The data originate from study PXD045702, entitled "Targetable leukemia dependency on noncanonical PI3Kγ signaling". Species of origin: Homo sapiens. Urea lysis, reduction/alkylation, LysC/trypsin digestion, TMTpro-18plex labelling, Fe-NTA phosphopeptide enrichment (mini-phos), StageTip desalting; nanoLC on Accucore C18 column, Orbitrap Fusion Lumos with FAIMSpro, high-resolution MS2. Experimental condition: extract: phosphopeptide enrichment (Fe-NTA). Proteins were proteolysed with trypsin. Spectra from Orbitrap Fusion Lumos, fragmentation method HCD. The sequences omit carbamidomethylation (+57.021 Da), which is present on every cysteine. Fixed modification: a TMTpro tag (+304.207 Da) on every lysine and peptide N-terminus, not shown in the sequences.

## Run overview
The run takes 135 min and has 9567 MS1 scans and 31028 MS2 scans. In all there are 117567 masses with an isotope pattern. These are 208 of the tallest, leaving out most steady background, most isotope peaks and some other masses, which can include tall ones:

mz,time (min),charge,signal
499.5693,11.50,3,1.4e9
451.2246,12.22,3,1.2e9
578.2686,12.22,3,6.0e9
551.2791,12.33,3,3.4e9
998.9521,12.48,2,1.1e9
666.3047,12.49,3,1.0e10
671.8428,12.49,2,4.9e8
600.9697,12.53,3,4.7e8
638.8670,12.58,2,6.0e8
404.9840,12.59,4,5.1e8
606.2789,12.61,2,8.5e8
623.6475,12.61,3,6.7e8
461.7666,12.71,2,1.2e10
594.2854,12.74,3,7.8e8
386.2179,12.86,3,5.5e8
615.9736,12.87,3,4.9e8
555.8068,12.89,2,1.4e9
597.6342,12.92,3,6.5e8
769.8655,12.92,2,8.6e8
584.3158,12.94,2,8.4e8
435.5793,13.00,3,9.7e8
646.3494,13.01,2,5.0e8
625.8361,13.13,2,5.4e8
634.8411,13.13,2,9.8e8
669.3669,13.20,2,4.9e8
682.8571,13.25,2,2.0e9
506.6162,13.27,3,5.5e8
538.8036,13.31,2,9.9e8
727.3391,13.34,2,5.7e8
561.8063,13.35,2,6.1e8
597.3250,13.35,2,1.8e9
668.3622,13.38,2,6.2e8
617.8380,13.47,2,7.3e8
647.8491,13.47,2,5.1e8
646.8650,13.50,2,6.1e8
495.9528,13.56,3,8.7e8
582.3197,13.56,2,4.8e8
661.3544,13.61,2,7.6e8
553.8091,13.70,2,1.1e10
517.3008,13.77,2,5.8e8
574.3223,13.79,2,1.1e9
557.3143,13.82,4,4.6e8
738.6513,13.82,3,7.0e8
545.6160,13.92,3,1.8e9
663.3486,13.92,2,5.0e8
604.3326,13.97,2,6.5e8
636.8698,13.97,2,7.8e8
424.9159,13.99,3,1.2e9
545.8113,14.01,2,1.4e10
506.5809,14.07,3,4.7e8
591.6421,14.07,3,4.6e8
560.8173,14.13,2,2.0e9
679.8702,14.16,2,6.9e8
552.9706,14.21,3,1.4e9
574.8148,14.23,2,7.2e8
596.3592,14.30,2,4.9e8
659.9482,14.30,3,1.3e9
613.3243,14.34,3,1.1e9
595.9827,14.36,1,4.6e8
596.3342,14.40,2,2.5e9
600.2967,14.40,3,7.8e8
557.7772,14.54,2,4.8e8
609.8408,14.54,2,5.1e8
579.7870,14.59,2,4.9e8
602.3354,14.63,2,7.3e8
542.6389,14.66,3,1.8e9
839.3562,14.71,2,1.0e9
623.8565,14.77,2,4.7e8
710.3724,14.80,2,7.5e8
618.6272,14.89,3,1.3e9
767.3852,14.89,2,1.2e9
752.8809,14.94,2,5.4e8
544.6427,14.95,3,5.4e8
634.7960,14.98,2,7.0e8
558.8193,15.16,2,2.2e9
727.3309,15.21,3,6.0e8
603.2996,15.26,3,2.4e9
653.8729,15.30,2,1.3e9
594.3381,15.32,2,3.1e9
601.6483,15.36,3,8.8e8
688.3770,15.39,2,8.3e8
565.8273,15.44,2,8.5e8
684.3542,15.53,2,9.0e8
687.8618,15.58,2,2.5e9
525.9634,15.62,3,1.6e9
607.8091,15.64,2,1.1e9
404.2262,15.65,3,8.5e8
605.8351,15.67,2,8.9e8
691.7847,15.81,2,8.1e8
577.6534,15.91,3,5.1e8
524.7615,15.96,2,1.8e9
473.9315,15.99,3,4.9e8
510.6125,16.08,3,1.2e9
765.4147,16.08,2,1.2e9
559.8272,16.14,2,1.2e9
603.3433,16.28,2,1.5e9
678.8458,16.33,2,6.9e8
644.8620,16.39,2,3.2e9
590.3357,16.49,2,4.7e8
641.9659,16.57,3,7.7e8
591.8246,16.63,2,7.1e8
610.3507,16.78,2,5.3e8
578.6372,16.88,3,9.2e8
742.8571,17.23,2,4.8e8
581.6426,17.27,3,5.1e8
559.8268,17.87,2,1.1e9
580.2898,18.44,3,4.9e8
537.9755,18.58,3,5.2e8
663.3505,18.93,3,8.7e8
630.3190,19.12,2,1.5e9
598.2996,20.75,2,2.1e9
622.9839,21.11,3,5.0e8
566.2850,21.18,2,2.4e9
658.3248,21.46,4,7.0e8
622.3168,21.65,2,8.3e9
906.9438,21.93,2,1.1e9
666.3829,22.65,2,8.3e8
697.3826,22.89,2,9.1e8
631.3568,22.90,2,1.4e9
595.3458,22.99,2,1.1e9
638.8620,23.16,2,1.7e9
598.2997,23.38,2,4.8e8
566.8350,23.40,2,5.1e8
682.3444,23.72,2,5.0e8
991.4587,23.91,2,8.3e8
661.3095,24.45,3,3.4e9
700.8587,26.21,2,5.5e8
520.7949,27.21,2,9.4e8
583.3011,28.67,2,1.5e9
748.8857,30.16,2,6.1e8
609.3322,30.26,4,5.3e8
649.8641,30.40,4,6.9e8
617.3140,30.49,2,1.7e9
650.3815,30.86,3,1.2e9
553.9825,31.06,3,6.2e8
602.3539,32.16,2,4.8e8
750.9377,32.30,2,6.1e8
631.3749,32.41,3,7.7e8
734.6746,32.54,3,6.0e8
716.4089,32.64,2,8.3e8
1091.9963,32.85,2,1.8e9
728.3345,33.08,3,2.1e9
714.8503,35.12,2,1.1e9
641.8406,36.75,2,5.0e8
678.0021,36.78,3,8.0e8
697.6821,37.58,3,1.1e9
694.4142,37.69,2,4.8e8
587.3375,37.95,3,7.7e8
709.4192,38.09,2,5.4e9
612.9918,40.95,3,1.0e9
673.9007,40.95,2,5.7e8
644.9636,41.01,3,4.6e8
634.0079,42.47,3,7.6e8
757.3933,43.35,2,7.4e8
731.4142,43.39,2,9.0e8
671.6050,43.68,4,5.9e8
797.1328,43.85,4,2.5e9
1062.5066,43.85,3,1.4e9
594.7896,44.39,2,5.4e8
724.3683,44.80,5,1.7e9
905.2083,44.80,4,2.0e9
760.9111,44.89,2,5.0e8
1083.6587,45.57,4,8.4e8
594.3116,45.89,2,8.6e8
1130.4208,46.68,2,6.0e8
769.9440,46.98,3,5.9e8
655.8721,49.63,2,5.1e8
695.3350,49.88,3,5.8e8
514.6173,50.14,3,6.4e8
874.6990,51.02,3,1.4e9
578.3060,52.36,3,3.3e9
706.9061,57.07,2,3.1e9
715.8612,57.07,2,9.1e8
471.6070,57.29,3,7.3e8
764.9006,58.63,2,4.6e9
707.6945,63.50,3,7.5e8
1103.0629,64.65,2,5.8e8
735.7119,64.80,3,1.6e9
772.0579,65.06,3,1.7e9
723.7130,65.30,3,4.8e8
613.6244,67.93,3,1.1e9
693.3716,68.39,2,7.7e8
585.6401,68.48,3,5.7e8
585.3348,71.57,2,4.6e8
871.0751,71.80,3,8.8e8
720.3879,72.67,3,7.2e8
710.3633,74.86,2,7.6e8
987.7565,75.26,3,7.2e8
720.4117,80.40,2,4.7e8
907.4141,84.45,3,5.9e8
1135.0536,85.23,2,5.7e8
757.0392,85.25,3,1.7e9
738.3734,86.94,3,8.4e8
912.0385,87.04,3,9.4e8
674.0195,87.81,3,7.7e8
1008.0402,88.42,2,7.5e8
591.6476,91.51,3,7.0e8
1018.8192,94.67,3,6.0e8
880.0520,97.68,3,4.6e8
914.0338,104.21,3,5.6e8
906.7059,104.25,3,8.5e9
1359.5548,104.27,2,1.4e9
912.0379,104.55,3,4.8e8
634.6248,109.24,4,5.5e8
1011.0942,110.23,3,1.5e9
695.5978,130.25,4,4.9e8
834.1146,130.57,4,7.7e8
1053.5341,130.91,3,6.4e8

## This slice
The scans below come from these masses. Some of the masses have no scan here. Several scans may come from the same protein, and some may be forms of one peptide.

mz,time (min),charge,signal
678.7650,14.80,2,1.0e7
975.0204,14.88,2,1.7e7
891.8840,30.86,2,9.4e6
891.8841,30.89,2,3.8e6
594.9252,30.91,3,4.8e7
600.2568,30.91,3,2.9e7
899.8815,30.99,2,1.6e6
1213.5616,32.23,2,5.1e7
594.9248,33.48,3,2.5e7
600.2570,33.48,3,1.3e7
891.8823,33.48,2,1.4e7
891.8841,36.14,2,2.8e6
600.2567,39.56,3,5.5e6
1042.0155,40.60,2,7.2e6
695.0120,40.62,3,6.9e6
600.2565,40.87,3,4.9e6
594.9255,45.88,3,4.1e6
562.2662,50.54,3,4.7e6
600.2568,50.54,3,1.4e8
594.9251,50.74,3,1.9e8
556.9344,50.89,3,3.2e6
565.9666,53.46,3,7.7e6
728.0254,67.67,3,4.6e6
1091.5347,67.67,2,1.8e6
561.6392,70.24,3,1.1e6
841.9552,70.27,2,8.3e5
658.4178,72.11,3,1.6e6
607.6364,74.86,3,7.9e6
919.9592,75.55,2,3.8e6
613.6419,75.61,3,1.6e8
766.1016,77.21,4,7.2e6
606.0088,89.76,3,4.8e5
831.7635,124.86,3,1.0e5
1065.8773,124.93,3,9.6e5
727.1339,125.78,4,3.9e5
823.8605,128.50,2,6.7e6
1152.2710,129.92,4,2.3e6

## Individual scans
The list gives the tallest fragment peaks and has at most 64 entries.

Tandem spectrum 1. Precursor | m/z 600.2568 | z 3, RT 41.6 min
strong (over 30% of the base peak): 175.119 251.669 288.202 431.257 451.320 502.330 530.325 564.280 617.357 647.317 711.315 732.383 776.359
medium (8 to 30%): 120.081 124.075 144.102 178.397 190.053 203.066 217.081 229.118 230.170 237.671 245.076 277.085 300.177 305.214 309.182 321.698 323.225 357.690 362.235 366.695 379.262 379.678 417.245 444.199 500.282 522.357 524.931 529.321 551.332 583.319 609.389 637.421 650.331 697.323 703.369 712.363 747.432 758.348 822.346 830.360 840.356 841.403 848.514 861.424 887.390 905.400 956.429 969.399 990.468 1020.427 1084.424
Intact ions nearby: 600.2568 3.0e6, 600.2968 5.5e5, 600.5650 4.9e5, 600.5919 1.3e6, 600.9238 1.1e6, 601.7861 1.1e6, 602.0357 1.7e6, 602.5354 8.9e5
Best match: GS(ph)VSDEEM(ox)M(ox)ELR (prob. 99%)
Source protein: Plastin-2 (LCP1, P13796)
Fragment matches:
b3-H3PO4+	530.325
b5-H3PO4+	732.383
b2-H3PO4+	431.257
y1+	175.119
y5-CH4SO+	647.317
y6-CH4SO+	776.359
y2+	288.202
b4-H3PO4+	617.357
y5+	711.315
y4+	564.280
y6+	840.356
y3+	417.245
b6-H3PO4+	861.424
y4-CH4SO+	500.282
y7-CH4SO+	905.400
internal-DE	245.076
b5+	830.360
b4-H2O+	697.323
y8-CH4SO+	1020.427
intact tag	305.214
b1+	362.235
internal-SD	203.066
y7+	969.399
internal-DE-CO	217.081
y8+	1084.424
b7-H3PO4+	990.468
internal-EM(ox)	277.085
y6-H2O+	822.346

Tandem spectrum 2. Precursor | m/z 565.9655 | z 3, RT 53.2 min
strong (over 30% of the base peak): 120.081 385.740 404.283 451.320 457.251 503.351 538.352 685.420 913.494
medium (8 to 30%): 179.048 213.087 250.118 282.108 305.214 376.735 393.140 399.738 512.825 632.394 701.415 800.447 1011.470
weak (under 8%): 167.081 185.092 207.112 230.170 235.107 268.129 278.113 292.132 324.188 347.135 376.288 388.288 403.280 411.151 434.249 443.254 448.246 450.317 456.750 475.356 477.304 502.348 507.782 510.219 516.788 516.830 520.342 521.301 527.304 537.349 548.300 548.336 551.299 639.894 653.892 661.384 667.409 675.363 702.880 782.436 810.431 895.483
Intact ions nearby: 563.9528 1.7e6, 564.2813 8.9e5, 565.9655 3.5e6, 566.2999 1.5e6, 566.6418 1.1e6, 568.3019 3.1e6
Best match: VVES(ph)PDFSK (prob. 99%)
Source protein: SEC23-interacting protein (SEC23IP, Q9Y6Y8)
Fragment matches:
y2+	538.352
b2+	503.351
y1+	451.320
b1+	404.283
immonium F	120.081
b6-H3PO4+	913.494
y3+	685.420
b4-H3PO4+	701.415
y4+	800.447
b3+	632.394
b6+	1011.470
internal-PD	213.087
intact tag	305.214
a1+	376.288
y4-H2O+	782.436
internal-FS	235.107
y2-H2O+	520.342
internal-FS-CO	207.112
a2+	475.356
internal-PD-CO	185.092
y3-H2O+	667.409

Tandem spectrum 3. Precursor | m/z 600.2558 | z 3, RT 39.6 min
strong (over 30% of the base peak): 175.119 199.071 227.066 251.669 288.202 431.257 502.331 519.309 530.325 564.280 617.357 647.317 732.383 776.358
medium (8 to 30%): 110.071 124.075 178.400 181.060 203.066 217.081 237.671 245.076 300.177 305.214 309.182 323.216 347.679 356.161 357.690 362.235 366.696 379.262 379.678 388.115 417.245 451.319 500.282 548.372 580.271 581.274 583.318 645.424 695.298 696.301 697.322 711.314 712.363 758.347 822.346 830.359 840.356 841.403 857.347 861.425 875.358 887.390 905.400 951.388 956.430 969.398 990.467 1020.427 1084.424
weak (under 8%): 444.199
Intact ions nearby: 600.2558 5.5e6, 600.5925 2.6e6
The same precursor as scan 1, but 2 min earlier. Recurring here: scan 1's y1+, y2+, y3+, y4+, y5+, y6+, y7+ and y8+.
Best match: GS(ph)VSDEEM(ox)M(ox)ELR (prob. 99%)
Source protein: Plastin-2 (LCP1, P13796)
Fragment matches:
b3-H3PO4+	530.325
b5-H3PO4+	732.383
y1+	175.119
b2-H3PO4+	431.257
y5-CH4SO+	647.317
y6-CH4SO+	776.358
y2+	288.202
b4-H3PO4+	617.357
internal-DE-H2O	227.066
y4+	564.280
y5+	711.314
y6+	840.356
b6-H3PO4+	861.425
y3+	417.245
y7-CH4SO+	905.400
internal-DE	245.076
y4-CH4SO+	500.282
y8-CH4SO+	1020.427
b5+	830.359
b1+	362.235
b4-H2O+	697.322
intact tag	305.214
internal-SD	203.066
y7+	969.398
internal-DE-CO	217.081
y8+	1084.424
y6-H2O+	822.346
b7-H3PO4+	990.467
y7-H2O+	951.388
y5++	356.161

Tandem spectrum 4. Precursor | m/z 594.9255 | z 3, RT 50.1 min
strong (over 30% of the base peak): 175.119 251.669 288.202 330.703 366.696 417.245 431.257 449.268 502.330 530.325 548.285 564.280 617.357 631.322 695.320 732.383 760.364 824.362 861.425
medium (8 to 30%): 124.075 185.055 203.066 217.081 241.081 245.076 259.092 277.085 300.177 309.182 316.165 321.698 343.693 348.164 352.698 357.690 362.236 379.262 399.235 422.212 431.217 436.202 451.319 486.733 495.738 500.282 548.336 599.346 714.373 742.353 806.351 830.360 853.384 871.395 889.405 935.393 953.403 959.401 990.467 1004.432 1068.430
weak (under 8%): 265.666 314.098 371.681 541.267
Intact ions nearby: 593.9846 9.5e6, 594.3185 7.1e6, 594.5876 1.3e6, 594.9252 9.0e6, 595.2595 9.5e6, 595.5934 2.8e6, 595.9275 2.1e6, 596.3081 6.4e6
Best match: GSVS(ph)DEEMM(ox)ELR (prob. 45%); else GSVS(ph)DEEM(ox)MELR (prob. 30%); else GS(ph)VSDEEMM(ox)ELR (prob. 20%)
Positional isomers that this scan does not fully resolve.
Source protein: Plastin-2 (LCP1, P13796)
Fragment matches (top candidate):
b3-H2O+	530.325
b5-H3PO4+	732.383
y5-CH4SO+	631.322
y2+	288.202
y5+	695.320
y6-CH4SO+	760.364
b2-H2O+	431.257
y3+	417.245
y1+	175.119
y6+	824.362
b6-H3PO4+	861.425
y4+	564.280
b4-H3PO4+	617.357
b2+	449.268
y4-CH4SO+	500.282
y7-CH4SO+	889.405
b1+	362.236
b7-H3PO4+	990.467
y8-CH4SO+	1004.432
internal-DE	245.076
b5+	830.360
y7+	953.403
internal-DE-CO	217.081
y7-H2O+	935.393
y6-H2O+	806.351
y8+	1068.430
y5++	348.164
internal-EE	259.092
internal-EE-H2O	241.081
b3+	548.336
y5-CH4SO++	316.165
y3-H2O+	399.235
internal-M(ox)E	277.085
b6+	959.401

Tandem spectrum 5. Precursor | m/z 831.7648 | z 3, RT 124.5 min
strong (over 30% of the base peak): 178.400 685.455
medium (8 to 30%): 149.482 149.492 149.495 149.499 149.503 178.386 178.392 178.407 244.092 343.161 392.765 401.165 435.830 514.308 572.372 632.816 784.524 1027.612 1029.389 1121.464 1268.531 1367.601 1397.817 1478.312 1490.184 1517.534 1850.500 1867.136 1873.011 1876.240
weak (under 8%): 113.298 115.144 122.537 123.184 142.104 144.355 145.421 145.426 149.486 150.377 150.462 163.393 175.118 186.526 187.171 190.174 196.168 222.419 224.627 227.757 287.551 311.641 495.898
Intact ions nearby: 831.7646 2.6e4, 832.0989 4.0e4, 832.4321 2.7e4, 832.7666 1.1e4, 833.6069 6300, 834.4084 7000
Best match: GPLLVQDVVFTDEMAHFDR (prob. 90%)
Source protein: Catalase (CAT, P04040)
Fragment matches:
b4+	685.455
b3+	572.372
y10+	1268.531
b5+	784.524
y11+	1367.601
y9+	1121.464
b7+	1027.612
internal-VQD	343.161
y1+	175.118

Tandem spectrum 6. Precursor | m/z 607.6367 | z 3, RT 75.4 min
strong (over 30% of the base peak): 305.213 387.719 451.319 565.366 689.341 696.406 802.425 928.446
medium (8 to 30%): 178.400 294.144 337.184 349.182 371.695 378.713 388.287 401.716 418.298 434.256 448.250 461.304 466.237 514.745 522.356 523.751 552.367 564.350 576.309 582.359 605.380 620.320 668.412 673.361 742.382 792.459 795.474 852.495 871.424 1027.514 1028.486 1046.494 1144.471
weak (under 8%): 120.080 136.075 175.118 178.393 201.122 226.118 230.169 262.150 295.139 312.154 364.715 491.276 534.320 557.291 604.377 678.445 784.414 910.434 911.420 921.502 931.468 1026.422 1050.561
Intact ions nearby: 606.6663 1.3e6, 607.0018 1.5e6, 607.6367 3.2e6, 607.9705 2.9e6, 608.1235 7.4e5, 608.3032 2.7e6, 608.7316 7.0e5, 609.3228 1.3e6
Best match: IFMVGES(ph)PQVSSR (prob. 99%)
Source protein: DNA helicase B (HELB, Q8NG08)
Fragment matches:
b2+	565.366
b3+	696.406
y9-H3PO4+	928.446
intact tag	305.213
y6+	673.361
b1+	418.298
y7-H3PO4++	371.695
y3+	349.182
y4+	448.250
b4+	795.474
y6++	337.184
y10-H3PO4+	1027.514
b5+	852.495
y8-H3PO4+	871.424
y5+	576.309
y7-H3PO4+	742.382
a3+	668.412
immonium F	120.080
y9+	1026.422
b7-H3PO4+	1050.561
y2+	262.150
y1+	175.118
internal-PQ	226.118

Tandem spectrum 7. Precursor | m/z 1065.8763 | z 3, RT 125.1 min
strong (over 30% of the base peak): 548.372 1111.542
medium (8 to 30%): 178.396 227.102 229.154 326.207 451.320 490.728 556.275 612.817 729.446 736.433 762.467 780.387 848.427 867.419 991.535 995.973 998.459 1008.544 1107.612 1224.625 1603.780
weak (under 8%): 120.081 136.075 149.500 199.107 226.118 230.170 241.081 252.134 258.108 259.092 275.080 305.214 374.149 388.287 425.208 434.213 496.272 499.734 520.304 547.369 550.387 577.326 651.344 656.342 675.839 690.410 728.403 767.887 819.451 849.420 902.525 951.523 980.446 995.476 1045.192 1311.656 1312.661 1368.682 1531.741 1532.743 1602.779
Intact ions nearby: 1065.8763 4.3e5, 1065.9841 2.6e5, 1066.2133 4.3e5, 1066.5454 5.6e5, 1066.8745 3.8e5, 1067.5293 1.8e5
Best match: SQMESMLISGYALNCVVGSQGMPK (prob. 99%)
Source protein: T-complex protein 1 subunit alpha (TCP1, P17987)
Fragment matches:
y2+	548.372
b7+	1111.542
b8+	1224.625
y1+	451.320
b6+	998.459
y7+	1008.544
y4+	736.433
y8+	1107.612
b5+	867.419
b4+	780.387
b12+ M+1	1603.780
y6+	951.523
intact tag	305.214
b11+ M+1	1532.743
immonium Y	136.075
b9+ M+1	1312.661
b12+	1602.779
b11+	1531.741
b9+	1311.656
b10+	1368.682
b3+	651.344
internal-NCV	374.149
b2+	520.304
b6-H2O+	980.446
internal-NC	275.080

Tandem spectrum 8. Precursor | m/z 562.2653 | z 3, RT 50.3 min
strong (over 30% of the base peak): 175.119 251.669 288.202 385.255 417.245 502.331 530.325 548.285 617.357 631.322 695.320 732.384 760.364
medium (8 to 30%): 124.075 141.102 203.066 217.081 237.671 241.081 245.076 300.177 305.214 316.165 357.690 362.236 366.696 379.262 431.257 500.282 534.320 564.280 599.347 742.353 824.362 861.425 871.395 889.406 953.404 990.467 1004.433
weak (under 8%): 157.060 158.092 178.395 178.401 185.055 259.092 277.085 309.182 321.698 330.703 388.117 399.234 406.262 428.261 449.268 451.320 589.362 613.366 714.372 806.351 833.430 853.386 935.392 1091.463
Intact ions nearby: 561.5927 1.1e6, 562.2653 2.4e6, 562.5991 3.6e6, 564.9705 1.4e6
Best match: GS(-h2o)VSDEEMM(ox)ELR (prob. 45%); else GS(-h2o)VSDEEM(ox)MELR (prob. 35%); else GSVS(-h2o)DEEM(ox)MELR (prob. 10%)
Positional isomers that this scan does not fully resolve.
Source protein: Plastin-2 (LCP1, P13796)
Fragment matches (top candidate):
b5+	732.384
b3+	530.325
y2+	288.202
y5-CH4SO+	631.322
y1+	175.119
b4+	617.357
a3+	502.331
y6-CH4SO+	760.364
y5+	695.320
y3+	417.245
b6+	861.425
y6+	824.362
b4-H2O+	599.347
b1+	362.236
internal-DE	245.076
y4-CH4SO+	500.282
y7-CH4SO+	889.406
b7+	990.467
y4+	564.280
y8-CH4SO+	1004.433
internal-SD	203.066
internal-DE-CO	217.081
intact tag	305.214
y7+	953.404
b2+	431.257
internal-EE-H2O	241.081
internal-SD-H2O	185.055
y1-NH3+	158.092
b5-H2O+	714.372
y7-H2O+	935.392
y6-H2O+	806.351
a6+	833.430
internal-EE	259.092
y3-H2O+	399.234
internal-M(ox)E	277.085
a4+	589.362
y9-CH4SO+	1091.463

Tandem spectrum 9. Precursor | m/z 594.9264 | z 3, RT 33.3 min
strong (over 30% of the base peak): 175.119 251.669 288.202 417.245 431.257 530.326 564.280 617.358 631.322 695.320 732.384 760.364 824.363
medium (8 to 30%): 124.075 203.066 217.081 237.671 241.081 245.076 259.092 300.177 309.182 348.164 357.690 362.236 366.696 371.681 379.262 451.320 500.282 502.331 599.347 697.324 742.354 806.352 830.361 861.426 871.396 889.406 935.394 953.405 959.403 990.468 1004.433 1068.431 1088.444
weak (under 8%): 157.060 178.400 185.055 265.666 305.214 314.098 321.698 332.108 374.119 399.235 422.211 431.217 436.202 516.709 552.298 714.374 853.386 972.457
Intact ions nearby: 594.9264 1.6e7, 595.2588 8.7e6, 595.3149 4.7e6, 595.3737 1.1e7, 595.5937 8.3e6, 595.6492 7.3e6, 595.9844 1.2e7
Compared with scan 3, the neutral mass is about 15.99 Da lighter. Shared peaks include scan 3's b1+, b5+, y1+, y2+, y3+ and y4+. Shifted by that mass, divided by the ion's charge: that scan's y5+ to 695.320, y5++ to 348.164, y6+ to 824.363, y7+ to 953.405, y8+ to 1068.431.
Best match: GS(ph)VSDEEMM(ox)ELR (prob. 98%)
Source protein: Plastin-2 (LCP1, P13796)
Fragment matches:
b3-H3PO4+	530.326
b5-H3PO4+	732.384
y5+	695.320
y5-CH4SO+	631.322
y6-CH4SO+	760.364
y6+	824.363
y4+	564.280
b2-H3PO4+	431.257
y2+	288.202
b4-H3PO4+	617.358
y3+	417.245
y1+	175.119
y4-CH4SO+	500.282
y7-CH4SO+	889.406
y8-CH4SO+	1004.433
b6-H3PO4+	861.426
internal-DE	245.076
b5+	830.361
b7-H3PO4+	990.468
y7+	953.405
y8+	1068.431
b1+	362.236
b4-H2O+	697.324
internal-SD	203.066
y7-H2O+	935.394
internal-DE-CO	217.081
b7+	1088.444
y6-H2O+	806.352
y5++	348.164
b6+	959.403
internal-EE-H2O	241.081
internal-EE	259.092
internal-SD-H2O	185.055
y3-H2O+	399.235
internal-DEE	374.119
internal-SDE-H2O	314.098
internal-SDE	332.108
intact tag	305.214

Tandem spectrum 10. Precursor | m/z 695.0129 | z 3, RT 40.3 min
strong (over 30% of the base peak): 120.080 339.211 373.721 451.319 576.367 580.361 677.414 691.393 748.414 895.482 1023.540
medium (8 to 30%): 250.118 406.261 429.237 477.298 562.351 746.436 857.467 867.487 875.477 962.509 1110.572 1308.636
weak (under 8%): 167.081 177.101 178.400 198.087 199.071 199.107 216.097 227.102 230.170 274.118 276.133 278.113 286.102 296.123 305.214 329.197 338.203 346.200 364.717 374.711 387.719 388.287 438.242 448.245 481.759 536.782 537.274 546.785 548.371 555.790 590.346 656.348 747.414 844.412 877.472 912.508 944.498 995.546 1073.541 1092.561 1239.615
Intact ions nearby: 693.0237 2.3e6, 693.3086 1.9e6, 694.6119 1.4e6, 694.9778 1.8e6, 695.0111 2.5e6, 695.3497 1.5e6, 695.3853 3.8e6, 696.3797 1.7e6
Best match: TAVDGFQSES(ph)PEK (prob. 99%)
Source protein: Chromodomain Y-like protein (CDYL, Q9Y232)
Fragment matches:
b5+	748.414
b6+	895.482
y3+	677.414
y1+	451.319
immonium F	120.080
y4-H3PO4++	373.721
y3++	339.211
b4+	691.393
b3+	576.367
b7+	1023.540
y2+	580.361
b2+	477.298
y6-H3PO4+	962.509
a6+	867.487
y4-H3PO4+	746.436
y5-H3PO4+	875.477
b10-H3PO4+	1308.636
y2-H2O+	562.351
b1+	406.261
b8+	1110.572
a7+	995.546
b9+	1239.615
intact tag	305.214
b8-H2O+	1092.561
internal-FQ	276.133
internal-QS-H2O	198.087
y5-H3PO4++	438.242
a3+	548.371
internal-PE-CO	199.107
b6-H2O+	877.472
internal-PE	227.102
internal-QS	216.097
y6-H3PO4++	481.759
y4+	844.412

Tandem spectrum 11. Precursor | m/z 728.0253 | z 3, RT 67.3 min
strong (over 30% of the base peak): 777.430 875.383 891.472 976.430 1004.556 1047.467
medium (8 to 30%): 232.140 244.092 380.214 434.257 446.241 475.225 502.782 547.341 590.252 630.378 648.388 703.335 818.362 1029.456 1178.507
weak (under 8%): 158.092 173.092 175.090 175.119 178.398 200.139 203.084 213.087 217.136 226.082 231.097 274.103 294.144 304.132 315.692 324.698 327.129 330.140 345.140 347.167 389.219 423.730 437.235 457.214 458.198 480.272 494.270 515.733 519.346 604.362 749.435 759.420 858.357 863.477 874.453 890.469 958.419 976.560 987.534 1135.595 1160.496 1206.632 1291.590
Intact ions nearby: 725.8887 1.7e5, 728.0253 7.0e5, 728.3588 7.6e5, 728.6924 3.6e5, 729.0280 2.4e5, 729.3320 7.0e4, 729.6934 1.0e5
Best match: EITENLMATGDLDQDGR (prob. 99%)
Source protein: Plastin-2 (LCP1, P13796)
Fragment matches:
b5+	891.472
y10+	1047.467
y8+	875.383
b4+	777.430
y9+	976.430
b6+	1004.556
y2+	232.140
y6+	703.335
b2+	547.341
y11+	1178.507
b3+	648.388
y4+	475.225
y5+	590.252
b1+	434.257
y7+	818.362
y10-H2O+	1029.456
b3-H2O+	630.378
internal-EN	244.092
internal-TEN	345.140
internal-EN-H2O	226.082
a5+	863.477
y11-H2O+	1160.496
b7+	1135.595
a6+	976.560
internal-TGD	274.103
y3+	347.167
internal-AT	173.092
b4-H2O+	759.420
y1+	175.119
y4-NH3+	458.198
internal-MA-CO	175.090
internal-MA	203.084
internal-TE	231.097
a4+	749.435
y9-H2O+	958.419
internal-TEN-H2O	327.129
y1-NH3+	158.092
internal-TE-H2O	213.087
a2+	519.346
b6-NH3+	987.534
y12+	1291.590
b5-NH3+	874.453
y4-H2O+	457.214
b8+	1206.632
y3-NH3+	330.140
y8-NH3+	858.357
internal-MAT	304.132

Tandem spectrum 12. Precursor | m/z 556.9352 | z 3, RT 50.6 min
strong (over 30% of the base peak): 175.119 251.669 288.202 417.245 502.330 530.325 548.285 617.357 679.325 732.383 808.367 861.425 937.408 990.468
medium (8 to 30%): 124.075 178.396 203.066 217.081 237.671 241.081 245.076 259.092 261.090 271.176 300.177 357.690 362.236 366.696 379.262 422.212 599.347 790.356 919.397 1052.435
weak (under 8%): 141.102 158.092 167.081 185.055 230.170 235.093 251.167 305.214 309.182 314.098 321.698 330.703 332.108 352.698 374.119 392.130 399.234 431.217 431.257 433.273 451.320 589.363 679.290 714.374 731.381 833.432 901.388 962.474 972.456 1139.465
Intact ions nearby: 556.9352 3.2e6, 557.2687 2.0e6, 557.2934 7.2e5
Relative to scan 9, this peptide measures about 113.97 Da lighter. Shared peaks include scan 9's b1+, y1+, y2+ and y3+.
Best match: GS(-h2o)VSDEEMMELR (prob. 90%)
Source protein: Plastin-2 (LCP1, P13796)
Fragment matches:
y5+	679.325
b5+	732.383
y4+	548.285
b3+	530.325
y6+	808.367
y2+	288.202
b4+	617.357
y3+	417.245
b6+	861.425
b7+	990.468
y1+	175.119
a3+	502.330
y7+	937.408
b4-H2O+	599.347
internal-DE	245.076
y8+	1052.435
b1+	362.236
y7-H2O+	919.397
internal-SD	203.066
y6-H2O+	790.356
internal-EE	259.092
internal-DE-CO	217.081
y2-NH3+	271.176
internal-EM	261.090
internal-EE-H2O	241.081
internal-DEE	374.119
internal-SD-H2O	185.055
y1-NH3+	158.092
intact tag	305.214
b7-H2O+	972.456
internal-EMM	392.130
a6+	833.432
internal-SDE-H2O	314.098
y3-H2O+	399.234
y9+	1139.465
a7+	962.474
internal-SDE	332.108
b5-H2O+	714.374
a4+	589.363
b2+	431.257

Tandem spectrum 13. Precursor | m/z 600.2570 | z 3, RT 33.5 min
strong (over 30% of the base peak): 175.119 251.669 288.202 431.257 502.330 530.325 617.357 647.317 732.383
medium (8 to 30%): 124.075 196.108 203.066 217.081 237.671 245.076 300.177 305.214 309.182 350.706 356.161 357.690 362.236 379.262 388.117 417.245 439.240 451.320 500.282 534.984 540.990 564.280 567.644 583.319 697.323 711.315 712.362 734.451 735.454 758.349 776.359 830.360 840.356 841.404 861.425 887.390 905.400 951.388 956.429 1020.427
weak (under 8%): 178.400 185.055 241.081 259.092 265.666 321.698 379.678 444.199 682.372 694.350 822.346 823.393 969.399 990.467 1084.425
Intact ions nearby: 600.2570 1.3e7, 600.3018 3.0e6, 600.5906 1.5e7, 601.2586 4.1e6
Same precursor as scan 1, but 8 min earlier. The peaks in common include scan 1's y1+, y2+, y3+, y4+, y5+, y6+, y7+ and y8+.
Best match: GS(ph)VSDEEM(ox)M(ox)ELR (prob. 99%)
Source protein: Plastin-2 (LCP1, P13796)
Fragment matches:
b3-H3PO4+	530.325
b5-H3PO4+	732.383
b2-H3PO4+	431.257
y1+	175.119
y2+	288.202
y5-CH4SO+	647.317
b4-H3PO4+	617.357
y6-CH4SO+	776.359
y4+	564.280
y5+	711.315
y3+	417.245
y4-CH4SO+	500.282
internal-DE	245.076
b1+	362.236
y6+	840.356
b5+	830.360
b4-H2O+	697.323
y7-CH4SO+	905.400
b6-H3PO4+	861.425
internal-SD	203.066
y8-CH4SO+	1020.427
internal-DE-CO	217.081
intact tag	305.214
y5++	356.161
y7-H2O+	951.388
internal-EE	259.092
y7+	969.399
internal-EE-H2O	241.081
b7-H3PO4+	990.467
y6-H2O+	822.346
y8+	1084.425
internal-SD-H2O	185.055

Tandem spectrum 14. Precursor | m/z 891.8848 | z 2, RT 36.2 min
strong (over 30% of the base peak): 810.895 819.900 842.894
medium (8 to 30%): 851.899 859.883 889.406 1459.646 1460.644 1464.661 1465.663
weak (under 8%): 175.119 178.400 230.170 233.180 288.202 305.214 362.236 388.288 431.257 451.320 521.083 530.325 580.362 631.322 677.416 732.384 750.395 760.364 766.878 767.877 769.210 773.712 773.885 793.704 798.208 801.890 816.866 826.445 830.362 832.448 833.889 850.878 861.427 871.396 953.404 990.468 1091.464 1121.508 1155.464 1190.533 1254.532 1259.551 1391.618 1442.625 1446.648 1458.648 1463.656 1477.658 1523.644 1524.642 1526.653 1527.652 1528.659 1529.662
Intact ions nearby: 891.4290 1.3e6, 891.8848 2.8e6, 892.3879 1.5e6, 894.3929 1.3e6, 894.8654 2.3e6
The same neutral mass as scan 9, at another charge, but 3 min later. Shared peaks include that scan's b1+, b5+, y1+, y2+ and y7+.
Best match: GS(ph)VSDEEMM(ox)ELR (prob. 90%); else GS(ph)VSDEEM(ox)MELR (prob. 5%)
Positional isomers that this scan does not fully resolve.
Source protein: Plastin-2 (LCP1, P13796)
Fragment matches (top candidate):
prec-H3PO4++	842.894
prec-CH4SO++	859.883
y7-CH4SO+	889.406
y2+	288.202
b2-H3PO4+	431.257
y1+	175.119
b5-H3PO4+	732.384
y7+	953.404
y10-CH4SO+	1190.533
b7-H3PO4+	990.468
y9-CH4SO+	1091.464
intact tag	305.214
b3-H3PO4+	530.325
y5-CH4SO+	631.322
y6-CH4SO+	760.364
b1+	362.236
b6-H3PO4+	861.427
b5+	830.362
y10+	1254.532
y9+	1155.464
b8-H3PO4+	1121.508

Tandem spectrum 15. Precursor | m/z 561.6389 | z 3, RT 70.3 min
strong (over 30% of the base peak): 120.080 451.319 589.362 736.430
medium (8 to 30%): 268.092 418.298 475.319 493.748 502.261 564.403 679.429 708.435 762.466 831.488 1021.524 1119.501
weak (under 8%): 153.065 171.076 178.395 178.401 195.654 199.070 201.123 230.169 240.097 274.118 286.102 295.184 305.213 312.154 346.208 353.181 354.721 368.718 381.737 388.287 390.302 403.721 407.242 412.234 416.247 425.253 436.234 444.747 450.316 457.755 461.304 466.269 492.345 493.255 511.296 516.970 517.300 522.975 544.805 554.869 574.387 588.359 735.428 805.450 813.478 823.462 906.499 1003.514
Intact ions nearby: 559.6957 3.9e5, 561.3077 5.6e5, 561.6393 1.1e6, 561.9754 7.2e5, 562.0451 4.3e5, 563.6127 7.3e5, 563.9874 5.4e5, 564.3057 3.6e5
Best match: IGNFST(ph)DIK (prob. 99%)
Source protein: Plastin-2 (LCP1, P13796)
Fragment matches:
y1+	451.319
b3+	589.362
immonium F	120.080
b4+	736.430
y2+	564.403
b1+	418.298
y3+	679.429
b2+	475.319
b7-H3PO4+	1021.524
a4+	708.435
y4-H3PO4+	762.466
b7+	1119.501
y4-H3PO4++	381.737
b5+	823.462
intact tag	305.213
b6-H3PO4+	906.499
y5-H3PO4++	425.253
a1+	390.302
b5-H2O+	805.450

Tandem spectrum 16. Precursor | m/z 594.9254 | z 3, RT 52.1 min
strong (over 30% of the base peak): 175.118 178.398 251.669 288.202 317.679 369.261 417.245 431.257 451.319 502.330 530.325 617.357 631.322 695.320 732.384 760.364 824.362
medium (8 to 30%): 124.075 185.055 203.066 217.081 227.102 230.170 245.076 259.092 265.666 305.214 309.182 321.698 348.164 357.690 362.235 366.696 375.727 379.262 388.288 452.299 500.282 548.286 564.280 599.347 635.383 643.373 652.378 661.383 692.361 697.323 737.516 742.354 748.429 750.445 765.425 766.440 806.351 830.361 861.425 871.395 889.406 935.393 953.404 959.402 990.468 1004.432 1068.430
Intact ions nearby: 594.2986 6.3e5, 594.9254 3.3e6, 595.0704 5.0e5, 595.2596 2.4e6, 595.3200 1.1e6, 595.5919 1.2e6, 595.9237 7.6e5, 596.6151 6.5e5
Same neutral mass as scan 14, in a different charge state, but 16 min later. Shared peaks include that scan's b1+, b5+, y1+, y2+ and y7+.
Best match: GS(ph)VSDEEMM(ox)ELR (prob. 70%); else GS(ph)VSDEEM(ox)MELR (prob. 25%)
Positional isomers that this scan does not fully resolve.
Source protein: Plastin-2 (LCP1, P13796)
Fragment matches (top candidate):
b3-H3PO4+	530.325
b5-H3PO4+	732.384
y5+	695.320
y5-CH4SO+	631.322
y2+	288.202
y6+	824.362
y6-CH4SO+	760.364
b2-H3PO4+	431.257
b4-H3PO4+	617.357
y3+	417.245
y1+	175.118
y4+	564.280
y8-CH4SO+	1004.432
y7-CH4SO+	889.406
b6-H3PO4+	861.425
internal-DE	245.076
b4-H2O+	697.323
y7+	953.404
intact tag	305.214
b5+	830.361
y8+	1068.430
b1+	362.235
b7-H3PO4+	990.468
y4-CH4SO+	500.282
internal-DE-CO	217.081
internal-SD	203.066
y7-H2O+	935.393
y6-H2O+	806.351
internal-EE	259.092
b6+	959.402
y5++	348.164
internal-SD-H2O	185.055

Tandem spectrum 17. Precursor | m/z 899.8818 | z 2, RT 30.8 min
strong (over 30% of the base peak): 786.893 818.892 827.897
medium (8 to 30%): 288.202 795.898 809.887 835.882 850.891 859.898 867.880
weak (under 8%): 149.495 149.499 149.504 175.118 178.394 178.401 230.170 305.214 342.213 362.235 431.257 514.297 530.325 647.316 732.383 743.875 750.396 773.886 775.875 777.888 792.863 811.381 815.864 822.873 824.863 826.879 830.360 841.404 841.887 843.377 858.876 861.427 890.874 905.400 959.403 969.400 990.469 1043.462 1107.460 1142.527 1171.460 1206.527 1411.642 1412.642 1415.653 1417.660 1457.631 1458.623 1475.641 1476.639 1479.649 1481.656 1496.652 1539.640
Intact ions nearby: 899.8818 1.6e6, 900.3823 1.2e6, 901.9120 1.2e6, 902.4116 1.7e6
Same neutral mass as scan 13, in a different charge state, but 3 min earlier. Shared peaks include scan 13's b1+, b5+, y1+, y2+ and y7+.
Best match: GS(ph)VSDEEM(ox)M(ox)ELR (prob. 90%)
Source protein: Plastin-2 (LCP1, P13796)
Fragment matches:
prec-H3PO4++	850.891
prec-CH4SO++	867.880
y2+	288.202
y7-CH4SO+	905.400
b5-H3PO4+	732.383
b2-H3PO4+	431.257
y1+	175.118
y10-CH4SO+	1206.527
b3-H3PO4+	530.325
y9-CH4SO+	1107.460
b1+	362.235
b7-H3PO4+	990.469
y7+	969.400
b5+	830.360
intact tag	305.214
y5-CH4SO+	647.316
b6-H3PO4+	861.427
prec-H2O++	890.874
y9+	1171.460
b6+	959.403

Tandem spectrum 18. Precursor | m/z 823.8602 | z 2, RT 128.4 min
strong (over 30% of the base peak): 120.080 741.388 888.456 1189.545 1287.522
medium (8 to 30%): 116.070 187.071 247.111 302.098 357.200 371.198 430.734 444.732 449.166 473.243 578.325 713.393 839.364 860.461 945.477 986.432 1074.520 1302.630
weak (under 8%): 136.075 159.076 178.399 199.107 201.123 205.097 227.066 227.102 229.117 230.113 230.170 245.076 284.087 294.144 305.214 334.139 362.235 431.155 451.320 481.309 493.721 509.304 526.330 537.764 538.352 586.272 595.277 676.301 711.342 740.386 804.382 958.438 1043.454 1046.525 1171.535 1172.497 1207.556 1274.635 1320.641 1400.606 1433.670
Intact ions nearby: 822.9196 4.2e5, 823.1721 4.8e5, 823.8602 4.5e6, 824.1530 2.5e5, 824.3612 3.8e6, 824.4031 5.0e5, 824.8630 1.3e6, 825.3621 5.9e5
Best match: GFS(ph)YFGEDLMP (prob. 99%)
Source protein: Protein kinase C epsilon type (PRKCE, Q02156)
Fragment matches:
b4-H3PO4+	741.388
b8-H3PO4+	1189.545
b5-H3PO4+	888.456
b8+	1287.522
immonium F	120.080
internal-GED	302.098
y1+	116.070
b5+	986.432
b3-H3PO4+	578.325
b6-H3PO4+	945.477
b9-H3PO4+	1302.630
internal-GE	187.071
internal-FGED	449.166
y2+	247.111
b4+	839.364
b7-H3PO4+	1074.520
b2+	509.304
internal-ED	245.076
b6+	1043.454
internal-GED-H2O	284.087
a5+	958.438
internal-FGE	334.139
internal-FG	205.097
immonium Y	136.075
b1+	362.235
internal-DL-CO	201.123
b7+	1172.497
internal-ED-H2O	227.066
b10-H3PO4+	1433.670
b9+	1400.606
internal-GE-CO	159.076
b3+	676.301
a2+	481.309
intact tag	305.214
internal-DL	229.117

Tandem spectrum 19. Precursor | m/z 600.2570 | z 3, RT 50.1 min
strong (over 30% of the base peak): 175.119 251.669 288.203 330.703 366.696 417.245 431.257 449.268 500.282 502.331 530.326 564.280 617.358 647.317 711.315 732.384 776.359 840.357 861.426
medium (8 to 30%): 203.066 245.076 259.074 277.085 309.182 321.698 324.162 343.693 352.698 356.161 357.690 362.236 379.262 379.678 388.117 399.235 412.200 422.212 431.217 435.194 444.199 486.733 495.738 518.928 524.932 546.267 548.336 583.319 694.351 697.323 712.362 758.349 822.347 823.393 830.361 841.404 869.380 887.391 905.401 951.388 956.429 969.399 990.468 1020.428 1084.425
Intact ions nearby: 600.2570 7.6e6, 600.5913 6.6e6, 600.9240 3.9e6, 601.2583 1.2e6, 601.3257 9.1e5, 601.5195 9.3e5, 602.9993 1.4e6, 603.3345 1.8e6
Same precursor as scan 13, but 17 min later. The peaks in common include scan 13's y2+, y3+, y4+, y5+, y5++, y6+, y7+ and y8+.
Best match: GS(ph)VSDEEM(ox)M(ox)ELR (prob. 55%); else GSVS(ph)DEEM(ox)M(ox)ELR (prob. 40%)
Positional isomers that this scan does not fully resolve.
Source protein: Plastin-2 (LCP1, P13796)
Fragment matches (top candidate):
b3-H3PO4+	530.326
b5-H3PO4+	732.384
y5-CH4SO+	647.317
y2+	288.203
y6-CH4SO+	776.359
y1+	175.119
y4+	564.280
y5+	711.315
b6-H3PO4+	861.426
b2-H3PO4+	431.257
y3+	417.245
y6+	840.357
y4-CH4SO+	500.282
b4-H3PO4+	617.358
b1+	362.236
y7-CH4SO+	905.401
b7-H3PO4+	990.468
y8-CH4SO+	1020.428
b5+	830.361
internal-DE	245.076
y7+	969.399
b4-H2O+	697.323
y5++	356.161
y7-H2O+	951.388
y4-H2O+	546.267
y6-H2O+	822.347
internal-SD	203.066
internal-EM(ox)	277.085
y8+	1084.425
y3-H2O+	399.235
internal-EM(ox)-H2O	259.074
y5-CH4SO++	324.162

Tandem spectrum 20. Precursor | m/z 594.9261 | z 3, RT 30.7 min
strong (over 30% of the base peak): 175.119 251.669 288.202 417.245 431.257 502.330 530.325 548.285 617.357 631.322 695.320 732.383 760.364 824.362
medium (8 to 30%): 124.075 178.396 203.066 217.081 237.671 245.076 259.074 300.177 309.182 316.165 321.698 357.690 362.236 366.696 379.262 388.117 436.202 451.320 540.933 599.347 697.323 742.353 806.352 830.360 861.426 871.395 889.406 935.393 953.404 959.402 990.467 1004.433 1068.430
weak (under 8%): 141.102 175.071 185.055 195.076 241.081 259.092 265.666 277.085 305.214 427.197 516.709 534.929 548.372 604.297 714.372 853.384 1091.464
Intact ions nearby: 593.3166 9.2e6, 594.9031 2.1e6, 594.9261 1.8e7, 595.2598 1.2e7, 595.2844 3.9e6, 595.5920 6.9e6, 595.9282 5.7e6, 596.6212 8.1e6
The same precursor as scan 9, but 3 min earlier. A modification may sit on another residue here, which would move the fragments between the two sites. The peaks in common include scan 9's b6+, y1+, y2+, y3+, y5+, y6+, y7+ and y8+.
Best match: GS(ph)VSDEEM(ox)MELR (prob. 95%)
Source protein: Plastin-2 (LCP1, P13796)
Fragment matches:
b3-H3PO4+	530.325
y4+	548.285
b5-H3PO4+	732.383
y2+	288.202
y6-CH4SO+	760.364
y5-CH4SO+	631.322
y5+	695.320
b2-H3PO4+	431.257
y3+	417.245
b4-H3PO4+	617.357
y6+	824.362
y1+	175.119
y7-CH4SO+	889.406
y8-CH4SO+	1004.433
b6-H3PO4+	861.426
y7+	953.404
internal-DE	245.076
b5+	830.360
b4-H2O+	697.323
b1+	362.236
y8+	1068.430
internal-SD	203.066
y7-H2O+	935.393
internal-DE-CO	217.081
y6-H2O+	806.352
internal-EM(ox)-H2O	259.074
b6+	959.402
b7-H3PO4+	990.467
y9-CH4SO+	1091.464
internal-EE-H2O	241.081
internal-EE	259.092
internal-EM(ox)	277.085
internal-SD-H2O	185.055
intact tag	305.214
internal-SD-CO	175.071

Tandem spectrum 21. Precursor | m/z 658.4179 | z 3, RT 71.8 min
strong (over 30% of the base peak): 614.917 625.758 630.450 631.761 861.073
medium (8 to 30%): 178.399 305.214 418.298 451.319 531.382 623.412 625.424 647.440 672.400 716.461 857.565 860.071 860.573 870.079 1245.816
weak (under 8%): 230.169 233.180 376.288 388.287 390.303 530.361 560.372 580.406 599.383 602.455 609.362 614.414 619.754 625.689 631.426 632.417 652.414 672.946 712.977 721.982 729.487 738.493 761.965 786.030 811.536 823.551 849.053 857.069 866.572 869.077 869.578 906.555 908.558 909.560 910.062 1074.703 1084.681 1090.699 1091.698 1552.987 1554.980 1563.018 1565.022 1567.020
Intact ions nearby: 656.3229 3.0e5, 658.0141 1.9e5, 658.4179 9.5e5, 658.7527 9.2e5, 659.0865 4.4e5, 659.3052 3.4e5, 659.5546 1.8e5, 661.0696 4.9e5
Best match: ILVPKS(ph)PVK (prob. 99%)
Source protein: Chromodomain Y-like protein (CDYL, Q9Y232)
Fragment matches:
prec-H3PO4+++	625.758
b3+	630.450
b6-H3PO4++	614.917
y3+	647.440
y6-H3PO4++	623.412
y1+	451.319
b2+	531.382
b1+	418.298
y6++	672.400
y4-H3PO4+	716.461
intact tag	305.214
y6-H3PO4+	1245.816
y7-H3PO4++	672.946
b8-H3PO4++	712.977
a1+	390.303
b5++	580.406
y8-H3PO4++	729.487
internal-PK	530.361
prec-H2O+++	652.414
a3+	602.455
b8++	761.965

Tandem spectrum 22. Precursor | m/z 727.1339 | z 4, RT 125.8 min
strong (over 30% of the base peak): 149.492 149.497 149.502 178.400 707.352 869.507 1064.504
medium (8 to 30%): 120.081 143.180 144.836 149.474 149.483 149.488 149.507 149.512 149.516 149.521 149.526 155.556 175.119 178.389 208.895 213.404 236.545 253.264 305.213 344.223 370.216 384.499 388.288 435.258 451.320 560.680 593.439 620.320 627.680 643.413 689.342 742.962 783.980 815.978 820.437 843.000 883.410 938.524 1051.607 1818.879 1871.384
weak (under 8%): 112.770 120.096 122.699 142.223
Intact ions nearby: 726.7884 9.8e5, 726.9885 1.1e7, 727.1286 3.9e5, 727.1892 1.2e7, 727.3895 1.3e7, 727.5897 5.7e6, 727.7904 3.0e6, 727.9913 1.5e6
Best match: EGESLEDLM(ox)KLS(ph)PEELLLR (prob. 99%)
Source protein: Plastin-2 (LCP1, P13796)
Fragment matches:
b4+	707.352
b7+	1064.504
y7+	869.507
b4-H2O+	689.342
b3+	620.320
b5+	820.437
y11-H3PO4++	815.978
y8-H3PO4+	938.524
y9-H3PO4+	1051.607
y7++	435.258
y5+	643.413
intact tag	305.213
y1+	175.119

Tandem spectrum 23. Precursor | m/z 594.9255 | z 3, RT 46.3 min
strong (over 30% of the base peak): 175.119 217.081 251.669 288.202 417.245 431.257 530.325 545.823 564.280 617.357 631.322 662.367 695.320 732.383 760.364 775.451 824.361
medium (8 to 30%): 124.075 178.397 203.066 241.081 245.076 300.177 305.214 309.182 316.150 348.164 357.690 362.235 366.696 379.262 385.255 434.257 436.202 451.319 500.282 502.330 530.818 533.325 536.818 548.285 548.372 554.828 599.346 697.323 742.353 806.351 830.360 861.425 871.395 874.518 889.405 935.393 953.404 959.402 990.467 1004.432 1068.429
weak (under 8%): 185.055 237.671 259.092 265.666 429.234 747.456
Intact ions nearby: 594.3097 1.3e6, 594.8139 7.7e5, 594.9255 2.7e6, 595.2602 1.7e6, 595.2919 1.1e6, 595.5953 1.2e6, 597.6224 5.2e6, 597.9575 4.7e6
Same neutral mass as scan 14, at another charge, but 10 min later. Recurring here: that scan's b1+, b5+, y1+, y2+ and y7+.
Best match: GS(ph)VSDEEMM(ox)ELR (prob. 99%)
Source protein: Plastin-2 (LCP1, P13796)
Fragment matches:
b3-H3PO4+	530.325
b5-H3PO4+	732.383
y5+	695.320
y5-CH4SO+	631.322
y6-CH4SO+	760.364
y6+	824.361
y2+	288.202
b2-H3PO4+	431.257
y1+	175.119
internal-DE-CO	217.081
b4-H3PO4+	617.357
y3+	417.245
y4+	564.280
internal-DE	245.076
y7-CH4SO+	889.405
y8-CH4SO+	1004.432
y4-CH4SO+	500.282
b5+	830.360
b6-H3PO4+	861.425
y7+	953.404
y8+	1068.429
b4-H2O+	697.323
internal-SD	203.066
b1+	362.235
y7-H2O+	935.393
b7-H3PO4+	990.467
intact tag	305.214
y6-H2O+	806.351
b6+	959.402
internal-EE-H2O	241.081
y5++	348.164
internal-EE	259.092
internal-SD-H2O	185.055

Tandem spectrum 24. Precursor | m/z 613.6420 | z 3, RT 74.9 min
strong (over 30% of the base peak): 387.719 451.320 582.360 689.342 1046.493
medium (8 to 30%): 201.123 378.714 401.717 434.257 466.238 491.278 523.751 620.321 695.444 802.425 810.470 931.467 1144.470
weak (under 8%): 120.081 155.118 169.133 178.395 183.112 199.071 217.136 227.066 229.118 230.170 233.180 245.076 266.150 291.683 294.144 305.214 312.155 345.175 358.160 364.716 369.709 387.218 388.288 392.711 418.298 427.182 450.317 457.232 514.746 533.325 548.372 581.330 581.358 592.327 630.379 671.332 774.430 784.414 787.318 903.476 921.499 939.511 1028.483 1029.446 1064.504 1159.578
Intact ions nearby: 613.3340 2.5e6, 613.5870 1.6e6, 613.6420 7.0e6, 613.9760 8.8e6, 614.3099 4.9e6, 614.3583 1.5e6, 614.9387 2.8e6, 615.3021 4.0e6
Best match: EGES(ph)LEDLMK (prob. 99%)
Source protein: Plastin-2 (LCP1, P13796)
Fragment matches:
y1+	451.320
y2+	582.360
b7-H3PO4+	1046.493
b4-H3PO4+	689.342
b5-H3PO4+	802.425
b7+	1144.470
y4+	810.470
b1+	434.257
b3+	620.321
y3+	695.444
internal-DL-CO	201.123
b6-H3PO4+	931.467
b2+	491.278
intact tag	305.214
internal-ED	245.076
internal-ED-H2O	227.066
b8-H3PO4+	1159.578
y2++	291.683
internal-LED	358.160
internal-DL	229.118
b6+	1029.446
b4+	787.318
y5-H2O+	921.499
y5+	939.511
a3+	592.327

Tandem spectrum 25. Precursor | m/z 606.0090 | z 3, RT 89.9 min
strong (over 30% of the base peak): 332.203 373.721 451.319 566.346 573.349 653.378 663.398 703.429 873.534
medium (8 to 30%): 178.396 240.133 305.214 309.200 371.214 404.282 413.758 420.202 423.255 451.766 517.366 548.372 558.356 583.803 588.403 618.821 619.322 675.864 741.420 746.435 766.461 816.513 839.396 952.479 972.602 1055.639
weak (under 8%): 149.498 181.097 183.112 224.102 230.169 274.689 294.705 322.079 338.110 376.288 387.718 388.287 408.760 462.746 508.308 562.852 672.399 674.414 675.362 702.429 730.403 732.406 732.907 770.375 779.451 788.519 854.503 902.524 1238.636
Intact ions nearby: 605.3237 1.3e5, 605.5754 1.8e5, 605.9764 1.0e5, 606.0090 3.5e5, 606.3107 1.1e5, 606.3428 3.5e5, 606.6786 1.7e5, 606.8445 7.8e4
Best match: VLADLGVT(ph)PDK (prob. 99%)
Source protein: Protein kinase C epsilon type (PRKCE, Q02156)
Fragment matches:
b4+	703.429
b6+	873.534
y3+	663.398
y1+	451.319
y3++	332.203
y2+	566.346
y4-H3PO4++	373.721
prec-H3PO4+++	573.349
b5+	816.513
b8-H3PO4+	1055.639
b1+	404.282
y4-H3PO4+	746.435
y5-H3PO4++	423.255
b2+	517.366
b7+	972.602
b3+	588.403
y6-H3PO4++	451.766
intact tag	305.214
y6-H3PO4+	902.524
y7-H3PO4++	508.308
a1+	376.288
a5+	788.519
internal-GVT(ph)	338.110

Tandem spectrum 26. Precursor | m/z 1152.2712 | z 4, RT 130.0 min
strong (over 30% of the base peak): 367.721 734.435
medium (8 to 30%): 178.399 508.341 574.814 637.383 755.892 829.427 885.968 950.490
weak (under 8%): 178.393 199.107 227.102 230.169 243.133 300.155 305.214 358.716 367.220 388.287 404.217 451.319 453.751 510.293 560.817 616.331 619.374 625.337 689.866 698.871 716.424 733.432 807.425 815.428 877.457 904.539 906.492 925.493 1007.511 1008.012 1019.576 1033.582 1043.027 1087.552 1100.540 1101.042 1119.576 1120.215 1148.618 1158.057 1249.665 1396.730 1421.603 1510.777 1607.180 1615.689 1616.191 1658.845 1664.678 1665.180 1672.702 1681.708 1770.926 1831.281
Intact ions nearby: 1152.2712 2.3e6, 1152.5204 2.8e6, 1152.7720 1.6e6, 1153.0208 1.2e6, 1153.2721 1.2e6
Best match: RSSGDVLETFNFLENADDS(ph)DEDEENDMIEGIPEGK via the M+1 peak (prob. 85%); else RSSGDVLETFNFLENADDS(ph)DEDEEN(deam)DMIEGIPEGK (prob. 10%)
The 1 Da shift has two readings: isotope or deamidation.
Source protein: Striatin-3 (STRN3, Q13033)
Fragment matches (top candidate):
y4+	734.435
y4++	367.721
y2+	508.341
y3+	637.383
b11++	755.892
b12++	829.427
b14++	950.490
b13++	885.968
b8++	574.814
b9++	625.337
internal-PE-CO	199.107
b5+	807.425
b5++	404.217
b15++ M+1	1008.012
b26-H3PO4++ M+1	1616.191
internal-PE	227.102
y1+	451.319
b8+	1148.618
b7++	510.293
b10++	698.871
b26++ M+1	1665.180
b15++	1007.511
b17++ M+1	1101.042
b7+	1019.576
y6+	904.539
b9-H2O++	616.331
b16++	1043.027
b6+	906.492
b11+	1510.777
b25++	1607.180
y7+	1033.582
b6++	453.751
internal-IEG	300.155
internal-LE	243.133
b26-H3PO4++	1615.689
b17++	1100.540
b13+	1770.926
b26++	1664.678
b9+	1249.665
b10-H2O++	689.866
y4-H2O+	716.424
intact tag	305.214
y4-H2O++	358.716
b13-NH3++	877.457
b10+	1396.730
b18++	1158.057
y3-H2O+	619.374

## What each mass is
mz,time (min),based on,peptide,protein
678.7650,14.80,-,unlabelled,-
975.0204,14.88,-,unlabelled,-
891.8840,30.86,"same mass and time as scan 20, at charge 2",GS(ph)VSDEEM(ox)MELR,LCP1
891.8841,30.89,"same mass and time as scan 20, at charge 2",GS(ph)VSDEEM(ox)MELR,LCP1
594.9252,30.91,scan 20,GS(ph)VSDEEM(ox)MELR,LCP1
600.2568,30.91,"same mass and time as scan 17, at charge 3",GS(ph)VSDEEM(ox)M(ox)ELR,LCP1
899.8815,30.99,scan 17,GS(ph)VSDEEM(ox)M(ox)ELR,LCP1
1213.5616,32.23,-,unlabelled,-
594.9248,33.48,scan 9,GS(ph)VSDEEMM(ox)ELR,LCP1
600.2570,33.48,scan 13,GS(ph)VSDEEM(ox)M(ox)ELR,LCP1
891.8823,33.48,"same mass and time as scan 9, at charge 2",GS(ph)VSDEEMM(ox)ELR,LCP1
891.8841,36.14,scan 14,GS(ph)VSDEEMM(ox)ELR (site uncertain),LCP1
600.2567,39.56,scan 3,GS(ph)VSDEEM(ox)M(ox)ELR,LCP1
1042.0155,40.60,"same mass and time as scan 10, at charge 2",TAVDGFQSES(ph)PEK,CDYL
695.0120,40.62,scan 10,TAVDGFQSES(ph)PEK,CDYL
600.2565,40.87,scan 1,GS(ph)VSDEEM(ox)M(ox)ELR,LCP1
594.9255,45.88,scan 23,GS(ph)VSDEEMM(ox)ELR,LCP1
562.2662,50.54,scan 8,GS(-h2o)VSDEEMM(ox)ELR (site uncertain),LCP1
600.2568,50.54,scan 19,GS(ph)VSDEEM(ox)M(ox)ELR (site uncertain),LCP1
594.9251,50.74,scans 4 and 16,GS(ph)VSDEEMM(ox)ELR (site uncertain),LCP1
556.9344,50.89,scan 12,GS(-h2o)VSDEEMMELR,LCP1
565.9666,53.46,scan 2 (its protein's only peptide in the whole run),VVES(ph)PDFSK,SEC23IP (rests on one peptide)
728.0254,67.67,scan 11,EITENLMATGDLDQDGR,LCP1
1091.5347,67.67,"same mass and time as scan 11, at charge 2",EITENLMATGDLDQDGR,LCP1
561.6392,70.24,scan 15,IGNFST(ph)DIK,LCP1
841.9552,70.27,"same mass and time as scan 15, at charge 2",IGNFST(ph)DIK,LCP1
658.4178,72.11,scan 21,ILVPKS(ph)PVK,CDYL
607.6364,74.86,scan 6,IFMVGES(ph)PQVSSR,HELB
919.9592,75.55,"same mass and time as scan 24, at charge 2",EGES(ph)LEDLMK,LCP1
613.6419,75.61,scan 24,EGES(ph)LEDLMK,LCP1
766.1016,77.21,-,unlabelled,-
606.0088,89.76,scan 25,VLADLGVT(ph)PDK,PRKCE
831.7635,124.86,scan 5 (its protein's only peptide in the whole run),GPLLVQDVVFTDEMAHFDR,CAT (rests on one peptide)
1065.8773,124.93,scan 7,SQMESMLISGYALNCVVGSQGMPK,TCP1
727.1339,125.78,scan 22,EGESLEDLM(ox)KLS(ph)PEELLLR,LCP1
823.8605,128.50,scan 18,GFS(ph)YFGEDLMP,PRKCE
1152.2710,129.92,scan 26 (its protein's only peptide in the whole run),RSSGDVLETFNFLENADDS(ph)DEDEENDMIEGIPEGK via the M+1 peak,STRN3 (rests on one peptide)

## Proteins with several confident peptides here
- Scans 1, 3, 4, 8, 9, 11, 12, 13, 14, 15, 16, 17, 19, 20, 22, 23 and 24: 5 peptides of Plastin-2 (LCP1, P13796). These scans cover residues 4-15, 52-68, 254-272 and 286-294 of its 627 residues.
- Scans 10 and 21: 2 peptides of Chromodomain Y-like protein (CDYL, Q9Y232). These scans cover residues 196-204 and 207-219 of its 598 residues.
- Scans 18 and 25: 2 peptides of Protein kinase C epsilon type (PRKCE, Q02156). These scans cover residues 302-312 and 727-737 of its 737 residues.